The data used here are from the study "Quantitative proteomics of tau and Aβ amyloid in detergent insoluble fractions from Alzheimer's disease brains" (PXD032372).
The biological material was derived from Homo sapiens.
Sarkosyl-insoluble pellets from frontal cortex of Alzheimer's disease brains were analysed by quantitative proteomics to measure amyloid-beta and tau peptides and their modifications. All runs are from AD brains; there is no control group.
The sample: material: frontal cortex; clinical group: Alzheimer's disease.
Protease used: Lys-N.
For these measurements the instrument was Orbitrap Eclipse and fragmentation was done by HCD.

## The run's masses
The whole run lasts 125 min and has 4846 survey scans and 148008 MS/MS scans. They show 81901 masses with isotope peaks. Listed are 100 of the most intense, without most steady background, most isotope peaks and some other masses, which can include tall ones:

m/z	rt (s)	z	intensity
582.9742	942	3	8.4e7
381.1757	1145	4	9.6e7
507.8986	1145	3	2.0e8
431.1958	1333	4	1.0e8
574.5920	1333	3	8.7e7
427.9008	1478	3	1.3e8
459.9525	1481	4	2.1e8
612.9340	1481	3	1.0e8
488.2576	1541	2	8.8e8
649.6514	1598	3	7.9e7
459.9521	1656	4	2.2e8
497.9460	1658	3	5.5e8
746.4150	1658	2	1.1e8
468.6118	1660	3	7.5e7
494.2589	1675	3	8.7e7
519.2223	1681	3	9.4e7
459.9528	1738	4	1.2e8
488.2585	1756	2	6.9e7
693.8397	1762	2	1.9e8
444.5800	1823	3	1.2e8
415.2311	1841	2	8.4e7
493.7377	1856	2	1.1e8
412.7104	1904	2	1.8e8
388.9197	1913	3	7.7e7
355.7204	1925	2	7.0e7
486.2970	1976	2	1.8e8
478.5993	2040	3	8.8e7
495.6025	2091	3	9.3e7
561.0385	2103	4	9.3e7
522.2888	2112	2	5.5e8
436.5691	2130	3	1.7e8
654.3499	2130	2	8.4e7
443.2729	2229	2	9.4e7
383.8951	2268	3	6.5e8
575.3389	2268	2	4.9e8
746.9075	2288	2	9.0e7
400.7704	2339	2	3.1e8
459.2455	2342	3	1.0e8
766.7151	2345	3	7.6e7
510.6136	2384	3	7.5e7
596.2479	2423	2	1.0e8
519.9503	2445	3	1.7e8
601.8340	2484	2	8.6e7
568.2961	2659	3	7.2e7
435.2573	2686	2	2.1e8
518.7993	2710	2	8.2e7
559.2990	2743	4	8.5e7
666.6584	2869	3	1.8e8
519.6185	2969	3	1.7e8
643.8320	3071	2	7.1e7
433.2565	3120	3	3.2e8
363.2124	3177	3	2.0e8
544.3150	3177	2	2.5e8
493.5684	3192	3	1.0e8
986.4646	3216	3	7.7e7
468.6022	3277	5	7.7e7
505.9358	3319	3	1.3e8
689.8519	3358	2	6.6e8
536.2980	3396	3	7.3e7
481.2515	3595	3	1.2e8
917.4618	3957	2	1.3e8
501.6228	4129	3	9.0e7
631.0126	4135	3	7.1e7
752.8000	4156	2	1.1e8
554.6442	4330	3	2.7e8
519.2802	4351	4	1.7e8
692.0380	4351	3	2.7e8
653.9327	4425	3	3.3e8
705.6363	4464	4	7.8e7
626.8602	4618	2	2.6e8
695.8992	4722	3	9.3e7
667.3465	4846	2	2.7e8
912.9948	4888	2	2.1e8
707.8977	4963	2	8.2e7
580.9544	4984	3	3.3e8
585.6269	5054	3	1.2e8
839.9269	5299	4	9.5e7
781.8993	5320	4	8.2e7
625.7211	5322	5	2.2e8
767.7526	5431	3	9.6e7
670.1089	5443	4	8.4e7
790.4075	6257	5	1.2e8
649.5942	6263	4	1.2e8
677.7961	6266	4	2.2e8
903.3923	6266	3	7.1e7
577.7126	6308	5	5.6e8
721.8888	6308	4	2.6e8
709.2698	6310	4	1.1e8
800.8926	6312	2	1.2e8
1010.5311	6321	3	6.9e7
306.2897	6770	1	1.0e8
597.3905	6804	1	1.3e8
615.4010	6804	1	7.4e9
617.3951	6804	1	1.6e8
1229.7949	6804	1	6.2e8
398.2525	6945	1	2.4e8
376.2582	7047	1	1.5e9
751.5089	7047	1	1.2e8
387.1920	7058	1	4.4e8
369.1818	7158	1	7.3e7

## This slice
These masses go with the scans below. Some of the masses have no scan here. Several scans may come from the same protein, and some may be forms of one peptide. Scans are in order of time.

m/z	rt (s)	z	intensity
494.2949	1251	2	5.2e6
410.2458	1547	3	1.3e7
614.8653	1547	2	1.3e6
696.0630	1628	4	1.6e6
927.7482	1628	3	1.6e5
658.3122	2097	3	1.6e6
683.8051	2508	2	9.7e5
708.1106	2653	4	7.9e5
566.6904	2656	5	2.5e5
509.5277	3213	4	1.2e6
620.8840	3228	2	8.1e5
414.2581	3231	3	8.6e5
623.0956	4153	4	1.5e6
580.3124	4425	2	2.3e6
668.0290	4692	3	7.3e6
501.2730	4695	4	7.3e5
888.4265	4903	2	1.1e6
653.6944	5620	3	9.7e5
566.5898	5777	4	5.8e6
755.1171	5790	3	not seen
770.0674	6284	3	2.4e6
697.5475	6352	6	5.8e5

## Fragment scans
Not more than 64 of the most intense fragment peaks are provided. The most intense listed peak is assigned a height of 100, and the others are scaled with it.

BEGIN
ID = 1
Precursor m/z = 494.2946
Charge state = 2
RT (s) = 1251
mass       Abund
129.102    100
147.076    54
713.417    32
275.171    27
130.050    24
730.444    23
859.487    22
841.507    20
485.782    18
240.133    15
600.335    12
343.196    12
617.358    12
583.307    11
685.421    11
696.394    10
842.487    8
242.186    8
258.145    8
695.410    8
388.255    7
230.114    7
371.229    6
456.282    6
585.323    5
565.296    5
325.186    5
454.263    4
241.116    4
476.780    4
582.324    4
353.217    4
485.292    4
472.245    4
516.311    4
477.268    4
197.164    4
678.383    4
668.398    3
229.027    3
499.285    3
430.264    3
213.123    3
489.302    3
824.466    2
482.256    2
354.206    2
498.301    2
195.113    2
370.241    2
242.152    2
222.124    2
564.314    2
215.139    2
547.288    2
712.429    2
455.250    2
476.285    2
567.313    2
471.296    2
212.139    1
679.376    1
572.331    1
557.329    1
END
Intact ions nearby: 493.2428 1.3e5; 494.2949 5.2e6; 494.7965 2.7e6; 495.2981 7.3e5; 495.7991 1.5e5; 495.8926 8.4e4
Peptide: KELTQIKQ, 99%
Source protein: Heterogeneous nuclear ribonucleoproteins C1/C2 (HNRNPC, P07910)
Matched peaks: 130.050 -> y1-NH3; 147.076 -> y1; 215.139 -> LT internal; 230.114 -> TQ internal; 240.133 -> b2-H2O; 241.116 -> b2-NH3; 242.152 -> QI internal; 242.186 -> IK internal; 258.145 -> b2; 275.171 -> y2; 325.186 -> LTQ-H2O internal; 343.196 -> LTQ internal; 353.217 -> b3-H2O; 354.206 -> b3-NH3; 370.241 -> y3-H2O; 371.229 -> b3; 388.255 -> y3; 454.263 -> b4-H2O; 455.250 -> b4-NH3; 456.282 -> LTQI internal; 485.292 -> p-H2O^2+; 485.782 -> p-NH3^2+; 498.301 -> y4-H2O; 499.285 -> y4-NH3; 516.311 -> y4; 582.324 -> b5-H2O; 583.307 -> b5-NH3; 600.335 -> b5; 617.358 -> y5; 685.421 -> a6; 695.410 -> b6-H2O; 696.394 -> b6-NH3; 712.429 -> y6-H2O; 713.417 -> b6; 730.444 -> y6; 841.507 -> b7; 859.487 -> y7

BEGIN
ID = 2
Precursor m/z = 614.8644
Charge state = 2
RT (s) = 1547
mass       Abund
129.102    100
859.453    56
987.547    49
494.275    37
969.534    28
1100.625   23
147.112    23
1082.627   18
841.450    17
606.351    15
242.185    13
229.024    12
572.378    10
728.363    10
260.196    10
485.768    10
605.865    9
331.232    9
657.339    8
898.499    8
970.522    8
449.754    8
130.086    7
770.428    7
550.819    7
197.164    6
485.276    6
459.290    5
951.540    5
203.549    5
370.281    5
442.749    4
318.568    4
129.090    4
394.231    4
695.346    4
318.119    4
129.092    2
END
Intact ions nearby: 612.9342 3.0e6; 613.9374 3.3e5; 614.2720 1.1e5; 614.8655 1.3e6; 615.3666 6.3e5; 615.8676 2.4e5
Peptide: KLKGDDLQAIK, 99%
Source protein: Heterogeneous nuclear ribonucleoproteins C1/C2 (HNRNPC, P07910) (or a close relative)
Matched peaks: 129.102 -> y1-H2O; 130.086 -> y1-NH3; 147.112 -> y1; 242.185 -> b2; 260.196 -> y2; 331.232 -> y3; 370.281 -> b3; 449.754 -> b8^2+; 459.290 -> y4; 485.276 -> b9^2+; 485.768 -> y9-NH3^2+; 494.275 -> y9^2+; 550.819 -> y10^2+; 572.378 -> y5; 605.865 -> p-H2O^2+; 606.351 -> p-NH3^2+; 770.428 -> b7; 841.450 -> y8-H2O; 859.453 -> y8; 898.499 -> b8; 951.540 -> b9-H2O; 969.534 -> b9; 970.522 -> y9-NH3; 987.547 -> y9; 1082.627 -> b10; 1100.625 -> y10

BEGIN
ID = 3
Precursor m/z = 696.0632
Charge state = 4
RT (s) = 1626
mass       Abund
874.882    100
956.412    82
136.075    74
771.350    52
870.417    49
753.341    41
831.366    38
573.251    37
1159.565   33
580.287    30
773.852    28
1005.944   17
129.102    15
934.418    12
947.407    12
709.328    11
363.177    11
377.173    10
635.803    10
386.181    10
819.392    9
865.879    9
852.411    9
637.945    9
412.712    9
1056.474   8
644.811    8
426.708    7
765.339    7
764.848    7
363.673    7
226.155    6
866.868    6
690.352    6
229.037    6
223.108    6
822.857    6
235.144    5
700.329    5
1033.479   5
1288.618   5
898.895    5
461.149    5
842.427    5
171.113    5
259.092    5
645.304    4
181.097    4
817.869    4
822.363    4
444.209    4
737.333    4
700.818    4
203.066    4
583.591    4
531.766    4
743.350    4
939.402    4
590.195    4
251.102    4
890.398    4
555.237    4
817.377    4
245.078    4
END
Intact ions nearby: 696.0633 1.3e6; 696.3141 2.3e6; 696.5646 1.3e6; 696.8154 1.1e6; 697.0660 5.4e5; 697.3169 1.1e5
Peptide: KEGEEPTVYSDEEEPKDESARKND, 99%
Source protein: Membrane-associated progesterone receptor component 1 (PGRMC1, O00264)
Matched peaks: 136.075 -> Y immonium; 203.066 -> SD internal; 223.108 -> YS-CO internal; 226.155 -> PK internal; 245.078 -> DE internal; 251.102 -> YS internal; 259.092 -> EE internal; 377.173 -> b7-H2O^2+; 386.181 -> b7^2+; 426.708 -> b8-H2O^2+; 444.209 -> b4; 461.149 -> SDEE internal; 531.766 -> y9^2+; 555.237 -> b5-H2O; 573.251 -> b5; 580.287 -> y10^2+; 583.591 -> y15^3+; 635.803 -> y11-H2O^2+; 637.945 -> y16^3+; 644.811 -> y11^2+; 690.352 -> y6; 700.329 -> y12-H2O^2+; 700.818 -> y12-NH3^2+; 709.328 -> y12^2+; 753.341 -> b7-H2O; 764.848 -> y13-H2O^2+; 765.339 -> y13-NH3^2+; 771.350 -> b7; 773.852 -> y13^2+; 819.392 -> y7; 822.363 -> y14-H2O^2+; 822.857 -> y14-NH3^2+; 831.366 -> y14^2+; 842.427 -> a8; 852.411 -> b8-H2O; 865.879 -> y15-H2O^2+; 870.417 -> b8; 874.882 -> y15^2+; 934.418 -> y8; 947.407 -> y16-H2O^2+; 956.412 -> y16^2+; 1005.944 -> y17^2+; 1033.479 -> b9; 1056.474 -> y18^2+; 1159.565 -> y10; 1288.618 -> y11

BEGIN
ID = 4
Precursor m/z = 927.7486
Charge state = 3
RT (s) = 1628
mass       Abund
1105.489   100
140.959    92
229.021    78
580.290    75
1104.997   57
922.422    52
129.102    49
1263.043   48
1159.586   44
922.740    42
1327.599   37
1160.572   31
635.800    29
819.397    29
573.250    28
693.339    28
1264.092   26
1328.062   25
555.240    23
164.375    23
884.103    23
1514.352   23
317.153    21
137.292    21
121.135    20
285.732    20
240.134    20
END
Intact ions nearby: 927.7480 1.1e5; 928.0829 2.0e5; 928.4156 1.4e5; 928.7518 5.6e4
Same neutral mass as scan 3, at another charge and at about the same time. The peaks in common include that scan's b5, y7, y10 and y10^2+.
Peptide: KEGEEPTVYSDEEEPKDESARKND, 60%; alternatively anything else, 40%
Source protein: Membrane-associated progesterone receptor component 1 (PGRMC1, O00264), if the peptide is right
Matched peaks: 240.134 -> b2-H2O; 555.240 -> b5-H2O; 573.250 -> b5; 580.290 -> y10^2+; 635.800 -> y11-H2O^2+; 819.397 -> y7; 1104.997 -> y19^2+; 1105.489 -> y19^2+ isotope; 1159.586 -> y10

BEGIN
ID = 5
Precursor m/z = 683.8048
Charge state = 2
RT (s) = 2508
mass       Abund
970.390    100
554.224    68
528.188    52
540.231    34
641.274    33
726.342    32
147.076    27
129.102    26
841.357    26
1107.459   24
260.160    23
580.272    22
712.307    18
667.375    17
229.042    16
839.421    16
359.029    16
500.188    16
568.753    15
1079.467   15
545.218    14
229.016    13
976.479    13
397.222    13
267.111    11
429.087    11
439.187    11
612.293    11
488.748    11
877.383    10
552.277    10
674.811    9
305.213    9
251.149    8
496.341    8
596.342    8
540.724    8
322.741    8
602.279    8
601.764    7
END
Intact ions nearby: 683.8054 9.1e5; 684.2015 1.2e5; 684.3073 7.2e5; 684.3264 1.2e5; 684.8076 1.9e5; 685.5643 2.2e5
Peptide: (ac)-TSC(cam)HIAEEHIQ, 99%
Source protein: Aspartoacylase (ASPA, P45381)
Matched peaks: 147.076 -> y1; 251.149 -> HI internal; 260.160 -> y2; 267.111 -> EH internal; 397.222 -> y3; 488.748 -> y8^2+; 528.188 -> b4; 545.218 -> b9-H2O^2+; 554.224 -> b9^2+; 568.753 -> y9^2+; 601.764 -> b10-H2O^2+; 641.274 -> b5; 674.811 -> p-H2O^2+; 712.307 -> b6; 726.342 -> y6; 839.421 -> y7; 841.357 -> b7; 970.390 -> b8; 976.479 -> y8; 1107.459 -> b9

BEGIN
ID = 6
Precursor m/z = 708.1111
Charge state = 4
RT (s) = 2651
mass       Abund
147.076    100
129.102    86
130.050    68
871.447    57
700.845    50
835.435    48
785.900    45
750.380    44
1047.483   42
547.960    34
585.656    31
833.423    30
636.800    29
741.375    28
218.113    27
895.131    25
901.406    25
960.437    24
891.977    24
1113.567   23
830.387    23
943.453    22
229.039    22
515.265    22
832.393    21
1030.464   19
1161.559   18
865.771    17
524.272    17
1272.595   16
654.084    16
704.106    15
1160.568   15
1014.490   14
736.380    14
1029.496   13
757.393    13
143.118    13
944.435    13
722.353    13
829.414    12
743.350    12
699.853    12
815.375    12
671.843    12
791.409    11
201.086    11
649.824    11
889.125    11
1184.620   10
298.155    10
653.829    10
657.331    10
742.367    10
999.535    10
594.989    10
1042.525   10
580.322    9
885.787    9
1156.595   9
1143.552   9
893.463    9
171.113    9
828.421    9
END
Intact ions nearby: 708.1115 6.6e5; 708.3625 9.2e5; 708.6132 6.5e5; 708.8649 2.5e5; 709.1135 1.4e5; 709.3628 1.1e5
Peptide: KWQVSREDQDKVAVLSQNRTENAQ, 99%
Source protein: Acetyl-CoA acetyltransferase, cytosolic (ACAT2, Q9BWD1)
Matched peaks: 130.050 -> y1-NH3; 143.118 -> VA-CO internal; 147.076 -> y1; 171.113 -> VA internal; 201.086 -> y2-NH3; 218.113 -> y2; 298.155 -> b2-NH3; 515.265 -> b8^2+; 524.272 -> b13^3+; 594.989 -> b15^3+; 636.800 -> b10^2+; 657.331 -> y12-NH3^2+; 700.845 -> b11^2+; 741.375 -> b12-H2O^2+; 750.380 -> b12^2+; 785.900 -> b13^2+; 815.375 -> y7-NH3; 828.421 -> y15-NH3^2+; 832.393 -> y7; 833.423 -> b21^3+; 835.435 -> b14^2+; 871.447 -> b22^3+; 891.977 -> b15^2+; 895.131 -> b23^3+; 960.437 -> y8; 999.535 -> b17^2+; 1014.490 -> y18-NH3^2+; 1029.496 -> b8; 1030.464 -> y9-NH3; 1047.483 -> y9; 1143.552 -> y10-NH3; 1160.568 -> y10; 1272.595 -> b10

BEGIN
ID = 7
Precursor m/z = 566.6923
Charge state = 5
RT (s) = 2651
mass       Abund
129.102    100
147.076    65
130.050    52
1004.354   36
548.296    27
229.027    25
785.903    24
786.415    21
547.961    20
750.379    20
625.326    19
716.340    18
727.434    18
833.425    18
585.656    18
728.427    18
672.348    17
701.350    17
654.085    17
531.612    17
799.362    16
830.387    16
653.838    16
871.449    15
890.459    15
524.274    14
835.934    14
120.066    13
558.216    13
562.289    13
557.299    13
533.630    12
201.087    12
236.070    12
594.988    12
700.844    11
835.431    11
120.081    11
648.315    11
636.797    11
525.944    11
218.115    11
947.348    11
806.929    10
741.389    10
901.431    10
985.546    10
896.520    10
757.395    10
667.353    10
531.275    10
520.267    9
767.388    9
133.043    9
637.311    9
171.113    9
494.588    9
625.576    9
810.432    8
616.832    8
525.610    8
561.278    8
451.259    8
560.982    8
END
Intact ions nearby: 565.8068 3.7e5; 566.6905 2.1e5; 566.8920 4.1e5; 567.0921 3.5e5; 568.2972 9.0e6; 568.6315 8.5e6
Same neutral mass as scan 6, at another charge and at about the same time. Recurring here: that scan's b13^2+, b13^3+, b14^2+, b15^3+, b21^3+, b22^3+, y1 and y2.
Peptide: KWQVSREDQDKVAVLSQNRTENAQ, 90%
Source protein: Acetyl-CoA acetyltransferase, cytosolic (ACAT2, Q9BWD1)
Matched peaks: 130.050 -> y1-NH3; 147.076 -> y1; 201.087 -> y2-NH3; 218.115 -> y2; 524.274 -> b13^3+; 557.299 -> b14^3+; 594.988 -> b15^3+; 636.797 -> b10^2+; 700.844 -> b11^2+; 701.350 -> b11^2+ isotope; 741.389 -> b12-H2O^2+; 750.379 -> b12^2+; 785.903 -> b13^2+; 833.425 -> b21^3+; 835.431 -> b14^2+; 835.934 -> b14^2+ isotope; 871.449 -> b22^3+

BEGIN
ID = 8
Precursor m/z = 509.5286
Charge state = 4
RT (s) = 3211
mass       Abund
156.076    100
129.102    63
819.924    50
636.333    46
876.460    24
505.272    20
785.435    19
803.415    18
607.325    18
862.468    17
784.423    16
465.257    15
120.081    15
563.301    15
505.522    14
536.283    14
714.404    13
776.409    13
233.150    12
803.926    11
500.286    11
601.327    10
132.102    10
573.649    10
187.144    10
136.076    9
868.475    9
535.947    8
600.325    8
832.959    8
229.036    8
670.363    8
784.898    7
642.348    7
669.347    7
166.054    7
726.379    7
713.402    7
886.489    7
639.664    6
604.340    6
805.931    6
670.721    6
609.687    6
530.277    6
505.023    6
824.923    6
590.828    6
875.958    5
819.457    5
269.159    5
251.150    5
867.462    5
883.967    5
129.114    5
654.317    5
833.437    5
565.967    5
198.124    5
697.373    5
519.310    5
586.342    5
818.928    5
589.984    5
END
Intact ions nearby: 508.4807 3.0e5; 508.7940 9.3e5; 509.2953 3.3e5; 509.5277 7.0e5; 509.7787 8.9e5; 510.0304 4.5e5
Peptide: KSTLPDADREREAILAIH, 99%
Source protein: Alpha-actinin-4 (ACTN4, O43707)
Matched peaks: 129.114 -> R immonium; 156.076 -> y1; 198.124 -> b2-H2O; 251.150 -> y2-H2O; 269.159 -> y2; 465.257 -> y12^3+; 505.023 -> p-H2O^4+; 505.272 -> p-NH3^4+; 505.522 -> p-NH3^4+ isotope; 535.947 -> y14^3+; 536.283 -> y14^3+ isotope; 565.967 -> b15^3+; 573.649 -> y15^3+; 604.340 -> y10^2+; 607.325 -> y16^3+; 636.333 -> y17^3+; 642.348 -> b6; 697.373 -> y12^2+; 803.415 -> y14^2+; 883.967 -> b16^2+

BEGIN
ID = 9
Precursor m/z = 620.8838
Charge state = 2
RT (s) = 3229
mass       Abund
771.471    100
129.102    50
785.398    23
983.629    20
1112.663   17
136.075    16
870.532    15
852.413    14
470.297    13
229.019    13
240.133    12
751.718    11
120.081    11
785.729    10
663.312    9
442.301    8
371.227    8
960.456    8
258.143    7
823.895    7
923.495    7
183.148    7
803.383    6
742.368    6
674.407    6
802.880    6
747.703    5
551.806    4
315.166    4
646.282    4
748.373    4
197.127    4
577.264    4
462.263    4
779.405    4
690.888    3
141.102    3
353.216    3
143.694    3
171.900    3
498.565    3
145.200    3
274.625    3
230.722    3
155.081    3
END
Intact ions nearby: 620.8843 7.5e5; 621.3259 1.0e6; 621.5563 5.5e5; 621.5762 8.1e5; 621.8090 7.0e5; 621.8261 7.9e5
Peptide: KEIVPVLVSTR, 99%
Source protein: Acetyl-CoA acetyltransferase, cytosolic (ACAT2, Q9BWD1)
Matched peaks: 197.127 -> VP internal; 240.133 -> b2-H2O; 258.143 -> b2; 353.216 -> b3-H2O; 371.227 -> b3; 442.301 -> a4; 462.263 -> y4; 470.297 -> b4; 674.407 -> y6; 771.471 -> y7; 870.532 -> y8; 983.629 -> y9; 1112.663 -> y10

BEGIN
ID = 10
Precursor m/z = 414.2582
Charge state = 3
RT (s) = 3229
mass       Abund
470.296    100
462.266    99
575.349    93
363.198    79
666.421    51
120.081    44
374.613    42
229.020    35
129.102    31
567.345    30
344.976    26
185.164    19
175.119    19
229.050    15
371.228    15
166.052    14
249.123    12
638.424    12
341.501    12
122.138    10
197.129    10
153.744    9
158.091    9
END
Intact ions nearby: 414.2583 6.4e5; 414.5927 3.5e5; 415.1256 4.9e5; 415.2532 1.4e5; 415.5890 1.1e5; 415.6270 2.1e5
Same neutral mass as scan 9, in a different charge state and at about the same time. Recurring here: scan 9's b3, b4 and y4.
Peptide: KEIVPVLVSTR, 99%
Source protein: Acetyl-CoA acetyltransferase, cytosolic (ACAT2, Q9BWD1)
Matched peaks: 158.091 -> y1-NH3; 175.119 -> y1; 197.129 -> VP internal; 363.198 -> y3; 371.228 -> b3; 462.266 -> y4; 470.296 -> b4; 567.345 -> b5; 575.349 -> y5; 638.424 -> a6; 666.421 -> b6

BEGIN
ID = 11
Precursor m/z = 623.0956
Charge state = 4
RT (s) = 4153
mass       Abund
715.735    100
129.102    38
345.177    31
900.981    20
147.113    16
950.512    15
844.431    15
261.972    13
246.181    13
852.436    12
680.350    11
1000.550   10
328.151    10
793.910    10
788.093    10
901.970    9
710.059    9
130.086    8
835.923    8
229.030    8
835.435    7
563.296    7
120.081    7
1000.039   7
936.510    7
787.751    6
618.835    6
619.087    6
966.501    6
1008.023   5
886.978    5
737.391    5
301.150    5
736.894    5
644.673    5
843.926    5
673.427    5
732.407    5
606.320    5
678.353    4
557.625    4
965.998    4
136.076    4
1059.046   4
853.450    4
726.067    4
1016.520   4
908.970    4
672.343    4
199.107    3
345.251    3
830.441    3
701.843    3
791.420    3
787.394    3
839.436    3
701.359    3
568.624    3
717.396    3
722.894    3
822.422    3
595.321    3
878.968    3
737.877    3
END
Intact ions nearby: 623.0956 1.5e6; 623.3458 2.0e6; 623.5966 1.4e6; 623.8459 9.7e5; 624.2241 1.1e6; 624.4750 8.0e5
Peptide: KTDPRSMNSRVFIGNLNTLVVK, 90%
Source protein: Heterogeneous nuclear ribonucleoproteins C1/C2 (HNRNPC, P07910)
Matched peaks: 120.081 -> F immonium; 129.102 -> y1-H2O; 130.086 -> y1-NH3; 147.113 -> y1; 246.181 -> y2; 328.151 -> b3-NH3; 345.177 -> b3; 345.251 -> y3; 568.624 -> b15^3+; 606.320 -> b16^3+; 618.835 -> p-NH3^4+; 619.087 -> p-NH3^4+ isotope; 673.427 -> y6; 701.359 -> b12-H2O^2+; 701.843 -> b12-NH3^2+; 715.735 -> y19^3+; 843.926 -> b15-NH3^2+; 852.436 -> b15^2+; 908.970 -> b16^2+; 965.998 -> b17^2+; 966.501 -> b17^2+ isotope; 1016.520 -> b18^2+

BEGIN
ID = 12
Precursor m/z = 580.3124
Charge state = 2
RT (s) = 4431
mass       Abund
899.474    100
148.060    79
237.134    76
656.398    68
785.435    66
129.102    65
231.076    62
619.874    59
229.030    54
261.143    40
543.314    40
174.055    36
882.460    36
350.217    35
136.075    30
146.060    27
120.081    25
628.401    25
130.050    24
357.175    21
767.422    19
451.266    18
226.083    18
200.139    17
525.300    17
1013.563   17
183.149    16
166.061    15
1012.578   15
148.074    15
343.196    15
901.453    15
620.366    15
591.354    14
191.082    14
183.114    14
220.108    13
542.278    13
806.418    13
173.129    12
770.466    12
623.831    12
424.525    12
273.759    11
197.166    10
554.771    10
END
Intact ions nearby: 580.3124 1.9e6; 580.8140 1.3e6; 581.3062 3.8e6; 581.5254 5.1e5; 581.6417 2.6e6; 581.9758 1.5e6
Peptide: KVDSLLENLE, 99%
Source protein: Heterogeneous nuclear ribonucleoproteins C1/C2 (HNRNPC, P07910) (or a close relative)
Matched peaks: 130.050 -> y1-H2O; 148.060 -> y1; 261.143 -> y2; 343.196 -> b3; 357.175 -> y3-H2O; 525.300 -> b5-H2O; 543.314 -> b5; 628.401 -> a6; 656.398 -> b6; 767.422 -> b7-H2O; 785.435 -> b7; 882.460 -> b8-NH3; 899.474 -> b8; 1012.578 -> b9

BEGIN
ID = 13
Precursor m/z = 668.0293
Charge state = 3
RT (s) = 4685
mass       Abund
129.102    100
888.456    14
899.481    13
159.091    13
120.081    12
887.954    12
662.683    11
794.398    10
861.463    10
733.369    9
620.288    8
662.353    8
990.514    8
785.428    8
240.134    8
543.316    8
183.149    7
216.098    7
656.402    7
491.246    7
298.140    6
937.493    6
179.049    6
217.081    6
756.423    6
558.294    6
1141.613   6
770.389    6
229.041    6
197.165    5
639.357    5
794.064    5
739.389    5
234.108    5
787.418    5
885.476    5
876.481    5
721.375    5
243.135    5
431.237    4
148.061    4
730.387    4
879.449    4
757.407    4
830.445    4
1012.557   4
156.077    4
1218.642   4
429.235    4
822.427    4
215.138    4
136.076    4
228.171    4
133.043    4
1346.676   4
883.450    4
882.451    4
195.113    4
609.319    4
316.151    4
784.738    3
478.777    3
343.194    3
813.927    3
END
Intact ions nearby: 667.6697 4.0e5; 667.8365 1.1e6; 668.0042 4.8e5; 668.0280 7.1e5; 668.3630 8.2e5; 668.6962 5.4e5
Relative to scan 12, this peptide measures about 842.46 Da heavier. Shared peaks include scan 12's b3, b5, b6, b7, b8 and b9. Moved by the same mass: scan 12's y1 to 990.514 (y8 here).
Peptide: KVDSLLENLEKIEKEQS, 99%
Source protein: Heterogeneous nuclear ribonucleoproteins C1/C2 (HNRNPC, P07910) (or a close relative)
Matched peaks: 216.098 -> y2-H2O; 217.081 -> y2-NH3; 228.171 -> b2; 234.108 -> y2; 298.140 -> DSL-H2O internal; 316.151 -> DSL internal; 343.194 -> b3; 429.235 -> DSLL internal; 431.237 -> y7^2+; 491.246 -> y4; 543.316 -> b5; 609.319 -> y10^2+; 620.288 -> y5; 656.402 -> b6; 662.353 -> p-NH3^3+; 662.683 -> p-NH3^3+ isotope; 721.375 -> y12-H2O^2+; 730.387 -> y12^2+; 733.369 -> y6; 756.423 -> b13^2+; 785.428 -> b7; 830.445 -> y14^2+; 861.463 -> y7; 876.481 -> b15-NH3^2+; 879.449 -> y15-NH3^2+; 882.451 -> b8-NH3; 883.450 -> b8-NH3 isotope; 887.954 -> y15^2+; 888.456 -> y15^2+ isotope; 899.481 -> b8; 937.493 -> y16^2+; 990.514 -> y8; 1012.557 -> b9; 1141.613 -> b10; 1346.676 -> y11

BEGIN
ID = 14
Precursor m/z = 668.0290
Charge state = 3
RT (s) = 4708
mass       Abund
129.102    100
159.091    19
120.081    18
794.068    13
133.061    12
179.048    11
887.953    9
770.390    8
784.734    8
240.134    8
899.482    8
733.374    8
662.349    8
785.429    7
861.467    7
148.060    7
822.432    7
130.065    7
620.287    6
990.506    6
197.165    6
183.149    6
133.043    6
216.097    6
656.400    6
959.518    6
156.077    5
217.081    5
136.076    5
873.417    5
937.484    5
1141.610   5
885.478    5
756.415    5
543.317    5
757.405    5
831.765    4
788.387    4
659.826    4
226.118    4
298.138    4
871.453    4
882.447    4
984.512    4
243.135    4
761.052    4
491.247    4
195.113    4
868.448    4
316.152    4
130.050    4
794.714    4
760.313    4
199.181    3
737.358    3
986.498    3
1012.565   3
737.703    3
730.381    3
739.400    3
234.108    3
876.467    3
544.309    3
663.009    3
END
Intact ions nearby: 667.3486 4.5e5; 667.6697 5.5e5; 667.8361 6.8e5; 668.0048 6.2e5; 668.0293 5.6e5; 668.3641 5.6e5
The same precursor as scan 13 and at about the same time. Shared peaks include scan 13's y4, y5, y6, y7, y8, y12^2+, y15^2+ and y16^2+.
Peptide: KVDSLLENLEKIEKEQS, 99%
Source protein: Heterogeneous nuclear ribonucleoproteins C1/C2 (HNRNPC, P07910) (or a close relative)
Matched peaks: 216.097 -> y2-H2O; 217.081 -> y2-NH3; 234.108 -> y2; 298.138 -> DSL-H2O internal; 316.152 -> DSL internal; 491.247 -> y4; 543.317 -> b5; 620.287 -> y5; 656.400 -> b6; 662.349 -> p-NH3^3+; 730.381 -> y12^2+; 733.374 -> y6; 756.415 -> b13^2+; 785.429 -> b7; 861.467 -> y7; 876.467 -> b15-NH3^2+; 882.447 -> b8-NH3; 887.953 -> y15^2+; 899.482 -> b8; 937.484 -> y16^2+; 990.506 -> y8; 1012.565 -> b9; 1141.610 -> b10

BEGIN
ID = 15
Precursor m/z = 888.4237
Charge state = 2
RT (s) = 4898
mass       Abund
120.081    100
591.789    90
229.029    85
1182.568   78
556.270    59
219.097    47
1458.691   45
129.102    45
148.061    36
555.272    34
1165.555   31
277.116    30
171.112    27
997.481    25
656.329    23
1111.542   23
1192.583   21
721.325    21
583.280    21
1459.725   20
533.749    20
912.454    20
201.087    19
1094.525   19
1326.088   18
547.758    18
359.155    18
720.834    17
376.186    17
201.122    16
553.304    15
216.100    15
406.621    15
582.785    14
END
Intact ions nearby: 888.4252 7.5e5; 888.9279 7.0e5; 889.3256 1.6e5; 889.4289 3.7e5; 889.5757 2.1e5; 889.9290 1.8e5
Peptide: KDDPVTNLNNAFEVAE, 99%
Source protein: Alpha-actinin-4 (ACTN4, O43707)
Matched peaks: 120.081 -> F immonium; 148.061 -> y1; 171.112 -> VA internal; 201.087 -> y2-H2O; 201.122 -> VT internal; 219.097 -> y2; 277.116 -> FE internal; 359.155 -> b3; 376.186 -> FEV internal; 547.758 -> b10-NH3^2+; 555.272 -> b5; 556.270 -> b10^2+; 582.785 -> b11-H2O^2+; 583.280 -> b11-NH3^2+; 591.789 -> b11^2+; 656.329 -> b6; 720.834 -> b13-H2O^2+; 721.325 -> b13-NH3^2+; 997.481 -> b9; 1094.525 -> b10-NH3; 1111.542 -> b10; 1165.555 -> b11-NH3; 1182.568 -> b11; 1458.691 -> b13

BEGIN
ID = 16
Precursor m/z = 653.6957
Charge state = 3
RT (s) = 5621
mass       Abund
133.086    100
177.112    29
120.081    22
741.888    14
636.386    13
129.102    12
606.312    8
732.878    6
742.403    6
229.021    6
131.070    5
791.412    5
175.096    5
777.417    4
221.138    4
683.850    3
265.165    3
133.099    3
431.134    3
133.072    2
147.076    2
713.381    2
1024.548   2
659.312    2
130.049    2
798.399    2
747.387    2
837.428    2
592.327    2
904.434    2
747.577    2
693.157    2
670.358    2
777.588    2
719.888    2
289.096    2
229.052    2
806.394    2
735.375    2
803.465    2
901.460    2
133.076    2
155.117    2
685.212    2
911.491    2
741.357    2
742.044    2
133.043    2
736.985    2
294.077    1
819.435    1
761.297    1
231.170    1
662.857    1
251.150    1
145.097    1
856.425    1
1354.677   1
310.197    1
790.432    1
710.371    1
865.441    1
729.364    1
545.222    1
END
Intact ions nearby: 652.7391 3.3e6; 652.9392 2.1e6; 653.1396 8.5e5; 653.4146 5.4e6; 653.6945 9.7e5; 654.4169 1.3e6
Peptide: KVAIFGGTHGNELTGVFLV, 90%
Source protein: Aspartoacylase (ASPA, P45381)
Matched peaks: 120.081 -> F immonium; 231.170 -> y2; 606.312 -> b12^2+; 662.857 -> b13^2+; 713.381 -> b14^2+; 732.878 -> b15-H2O^2+; 741.888 -> b15^2+; 791.412 -> b16^2+

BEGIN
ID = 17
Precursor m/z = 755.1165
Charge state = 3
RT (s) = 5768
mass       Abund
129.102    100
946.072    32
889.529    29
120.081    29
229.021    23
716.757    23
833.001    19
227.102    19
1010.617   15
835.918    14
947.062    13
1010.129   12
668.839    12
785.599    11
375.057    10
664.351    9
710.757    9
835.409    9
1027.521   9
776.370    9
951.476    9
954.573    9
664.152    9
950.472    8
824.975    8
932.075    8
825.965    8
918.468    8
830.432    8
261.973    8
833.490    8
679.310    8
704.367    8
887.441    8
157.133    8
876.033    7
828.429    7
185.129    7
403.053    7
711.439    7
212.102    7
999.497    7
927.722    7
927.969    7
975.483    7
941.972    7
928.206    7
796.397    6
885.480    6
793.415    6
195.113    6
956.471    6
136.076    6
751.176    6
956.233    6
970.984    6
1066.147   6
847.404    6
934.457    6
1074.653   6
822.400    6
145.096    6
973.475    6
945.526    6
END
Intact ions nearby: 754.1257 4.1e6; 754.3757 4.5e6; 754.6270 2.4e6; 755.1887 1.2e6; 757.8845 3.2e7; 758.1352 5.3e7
Peptide: KLEQVEKELLRVAQILKEP, 90%
Source protein: ATP synthase peripheral stalk subunit OSCP, mitochondrial (ATP5PO, P48047)
Matched peaks: 227.102 -> y2-H2O; 824.975 -> y14-NH3^2+; 833.001 -> b14^2+; 833.490 -> y14^2+; 889.529 -> b15^2+; 946.072 -> b16^2+; 947.062 -> y16^2+; 1010.129 -> b17^2+; 1066.147 -> b18-NH3^2+; 1074.653 -> b18^2+

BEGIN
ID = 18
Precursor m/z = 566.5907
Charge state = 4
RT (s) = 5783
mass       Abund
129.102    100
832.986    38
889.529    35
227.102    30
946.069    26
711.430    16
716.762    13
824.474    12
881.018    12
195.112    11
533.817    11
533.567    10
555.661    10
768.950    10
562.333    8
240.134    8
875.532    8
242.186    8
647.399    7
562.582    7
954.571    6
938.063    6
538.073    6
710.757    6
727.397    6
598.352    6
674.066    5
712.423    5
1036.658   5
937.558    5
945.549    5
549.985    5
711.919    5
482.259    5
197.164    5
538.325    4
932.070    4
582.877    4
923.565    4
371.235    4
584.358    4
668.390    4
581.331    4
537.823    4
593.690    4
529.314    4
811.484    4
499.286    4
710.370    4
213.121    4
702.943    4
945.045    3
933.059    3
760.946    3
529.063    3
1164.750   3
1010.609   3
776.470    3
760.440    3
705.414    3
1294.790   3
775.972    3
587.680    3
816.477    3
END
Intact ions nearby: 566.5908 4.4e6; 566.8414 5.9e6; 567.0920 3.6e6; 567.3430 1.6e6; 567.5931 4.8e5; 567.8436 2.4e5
The same neutral mass as scan 17, in a different charge state and at about the same time. The peaks in common include that scan's b14^2+, b15^2+ and b16^2+.
Peptide: KLEQVEKELLRVAQILKEP, 99%
Source protein: ATP synthase peripheral stalk subunit OSCP, mitochondrial (ATP5PO, P48047)
Matched peaks: 227.102 -> y2-H2O; 242.186 -> b2; 482.259 -> b4-NH3; 499.286 -> b4; 555.661 -> b14^3+; 562.333 -> p-NH3^4+; 562.582 -> p-NH3^4+ isotope; 581.331 -> b5-NH3; 598.352 -> b5; 710.370 -> b6-NH3; 712.423 -> y18^3+; 716.762 -> b18^3+; 727.397 -> b6; 760.440 -> b13-NH3^2+; 760.946 -> b13-NH3^2+ isotope; 768.950 -> b13^2+; 824.474 -> b14-NH3^2+; 832.986 -> b14^2+; 881.018 -> b15-NH3^2+; 889.529 -> b15^2+; 937.558 -> b16-NH3^2+; 938.063 -> y16-H2O^2+; 946.069 -> b16^2+

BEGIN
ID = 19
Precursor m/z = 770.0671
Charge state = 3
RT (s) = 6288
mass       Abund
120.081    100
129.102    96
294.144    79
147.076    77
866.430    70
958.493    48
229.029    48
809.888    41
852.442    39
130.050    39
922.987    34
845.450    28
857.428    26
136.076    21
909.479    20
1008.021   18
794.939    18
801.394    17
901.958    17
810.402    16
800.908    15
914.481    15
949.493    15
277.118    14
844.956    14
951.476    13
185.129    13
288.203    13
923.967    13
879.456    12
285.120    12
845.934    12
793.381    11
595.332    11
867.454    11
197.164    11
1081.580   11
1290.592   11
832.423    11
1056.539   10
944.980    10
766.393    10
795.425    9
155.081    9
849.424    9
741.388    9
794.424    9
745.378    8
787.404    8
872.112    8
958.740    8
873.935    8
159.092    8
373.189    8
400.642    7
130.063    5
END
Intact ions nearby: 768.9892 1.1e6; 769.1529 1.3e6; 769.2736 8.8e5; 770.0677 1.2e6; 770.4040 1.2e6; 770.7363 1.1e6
Peptide: KISSPTETERC(cam)IESLIAVFQ, 90%
Source protein: Protein S100-A11 (S100A11, P31949)
Matched peaks: 120.081 -> F immonium; 130.050 -> y1-NH3; 147.076 -> y1; 185.129 -> IA internal; 277.118 -> y2-NH3; 294.144 -> y2; 809.888 -> b14^2+; 857.428 -> b15-H2O^2+; 866.430 -> b15^2+; 949.493 -> b17-H2O^2+; 958.493 -> b17^2+; 1008.021 -> b18^2+

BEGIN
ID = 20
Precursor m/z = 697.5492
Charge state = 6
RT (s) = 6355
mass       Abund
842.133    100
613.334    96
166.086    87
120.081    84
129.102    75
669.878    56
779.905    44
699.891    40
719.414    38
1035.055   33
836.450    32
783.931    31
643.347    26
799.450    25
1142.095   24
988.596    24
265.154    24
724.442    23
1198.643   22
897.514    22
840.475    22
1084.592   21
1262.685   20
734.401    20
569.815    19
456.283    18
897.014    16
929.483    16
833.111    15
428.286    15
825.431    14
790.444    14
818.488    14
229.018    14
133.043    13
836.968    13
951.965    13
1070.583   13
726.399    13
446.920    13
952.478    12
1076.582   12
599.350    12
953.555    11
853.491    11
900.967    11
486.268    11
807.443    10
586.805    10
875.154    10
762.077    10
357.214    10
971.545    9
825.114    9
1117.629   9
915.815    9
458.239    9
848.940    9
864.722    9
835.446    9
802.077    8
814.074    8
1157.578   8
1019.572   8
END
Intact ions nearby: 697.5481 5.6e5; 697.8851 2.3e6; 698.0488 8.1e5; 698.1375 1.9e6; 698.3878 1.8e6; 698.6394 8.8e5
Peptide: KAGTQIENIDEDFRDGLKLMLLLEVISGERLPKPERG, 90%
Source protein: Alpha-actinin-4 (ACTN4, O43707)
Matched peaks: 120.081 -> b3-H2O^2+; 446.920 -> y12^3+; 458.239 -> y4; 486.268 -> b5; 569.815 -> y10^2+; 599.350 -> b6; 613.334 -> y11^2+; 669.878 -> y12^2+; 719.414 -> y13^2+; 783.931 -> y14^2+; 840.475 -> y15^2+; 897.014 -> y16^2+; 897.514 -> y16^2+ isotope; 951.965 -> b17^2+; 953.555 -> y17^2+
Likely also present: KIDVPANRYDLLC(cam)LEGLVRGLQVF/4 at m/z 697.88, with 166.086 -> y1; 265.154 -> y2; 357.214 -> b3; 456.283 -> b4; 818.488 -> y7; 988.596 -> y9; 1117.629 -> y10

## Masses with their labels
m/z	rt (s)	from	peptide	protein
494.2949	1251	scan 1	KELTQIKQ	HNRNPC
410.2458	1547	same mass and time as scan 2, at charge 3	KLKGDDLQAIK	HNRNPC (or a close relative)
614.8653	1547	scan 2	KLKGDDLQAIK	HNRNPC (or a close relative)
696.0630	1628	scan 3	KEGEEPTVYSDEEEPKDESARKND	PGRMC1
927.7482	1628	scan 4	KEGEEPTVYSDEEEPKDESARKND (uncertain)	PGRMC1, if the peptide is right
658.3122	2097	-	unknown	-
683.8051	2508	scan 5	(ac)-TSC(cam)HIAEEHIQ	ASPA
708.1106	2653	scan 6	KWQVSREDQDKVAVLSQNRTENAQ	ACAT2
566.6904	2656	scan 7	KWQVSREDQDKVAVLSQNRTENAQ	ACAT2
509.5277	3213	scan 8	KSTLPDADREREAILAIH	ACTN4
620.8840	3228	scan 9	KEIVPVLVSTR	ACAT2
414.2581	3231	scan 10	KEIVPVLVSTR	ACAT2
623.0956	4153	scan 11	KTDPRSMNSRVFIGNLNTLVVK	HNRNPC
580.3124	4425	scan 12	KVDSLLENLE	HNRNPC (or a close relative)
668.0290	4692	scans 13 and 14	KVDSLLENLEKIEKEQS	HNRNPC (or a close relative)
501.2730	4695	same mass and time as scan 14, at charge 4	KVDSLLENLEKIEKEQS	HNRNPC (or a close relative)
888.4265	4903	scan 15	KDDPVTNLNNAFEVAE	ACTN4
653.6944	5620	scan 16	KVAIFGGTHGNELTGVFLV	ASPA
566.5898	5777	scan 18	KLEQVEKELLRVAQILKEP	ATP5PO
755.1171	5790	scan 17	KLEQVEKELLRVAQILKEP	ATP5PO
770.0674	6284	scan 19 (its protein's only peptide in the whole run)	KISSPTETERC(cam)IESLIAVFQ	S100A11 (rests on one peptide)
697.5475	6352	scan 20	KAGTQIENIDEDFRDGLKLMLLLEVISGERLPKPERG	ACTN4

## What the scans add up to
- Scans 1, 2, 11, 12, 13 and 14: 5 peptides of Heterogeneous nuclear ribonucleoproteins C1/C2 (HNRNPC, P07910). These scans cover residues 8-29 and 187-222 of its 306 residues. 3 of the peptides could also come from a close relative.
- Scans 5 and 16: 2 peptides of Aspartoacylase (ASPA, P45381). These scans cover residues 2-31 of its 313 residues.
- Scans 6, 7, 9 and 10: 2 peptides of Acetyl-CoA acetyltransferase, cytosolic (ACAT2, Q9BWD1). These scans cover residues 170-193 and 200-210 of its 397 residues.
- Scans 8, 15 and 20: 3 peptides of Alpha-actinin-4 (ACTN4, O43707). These scans cover residues 66-102, 217-232 and 574-591 of its 911 residues.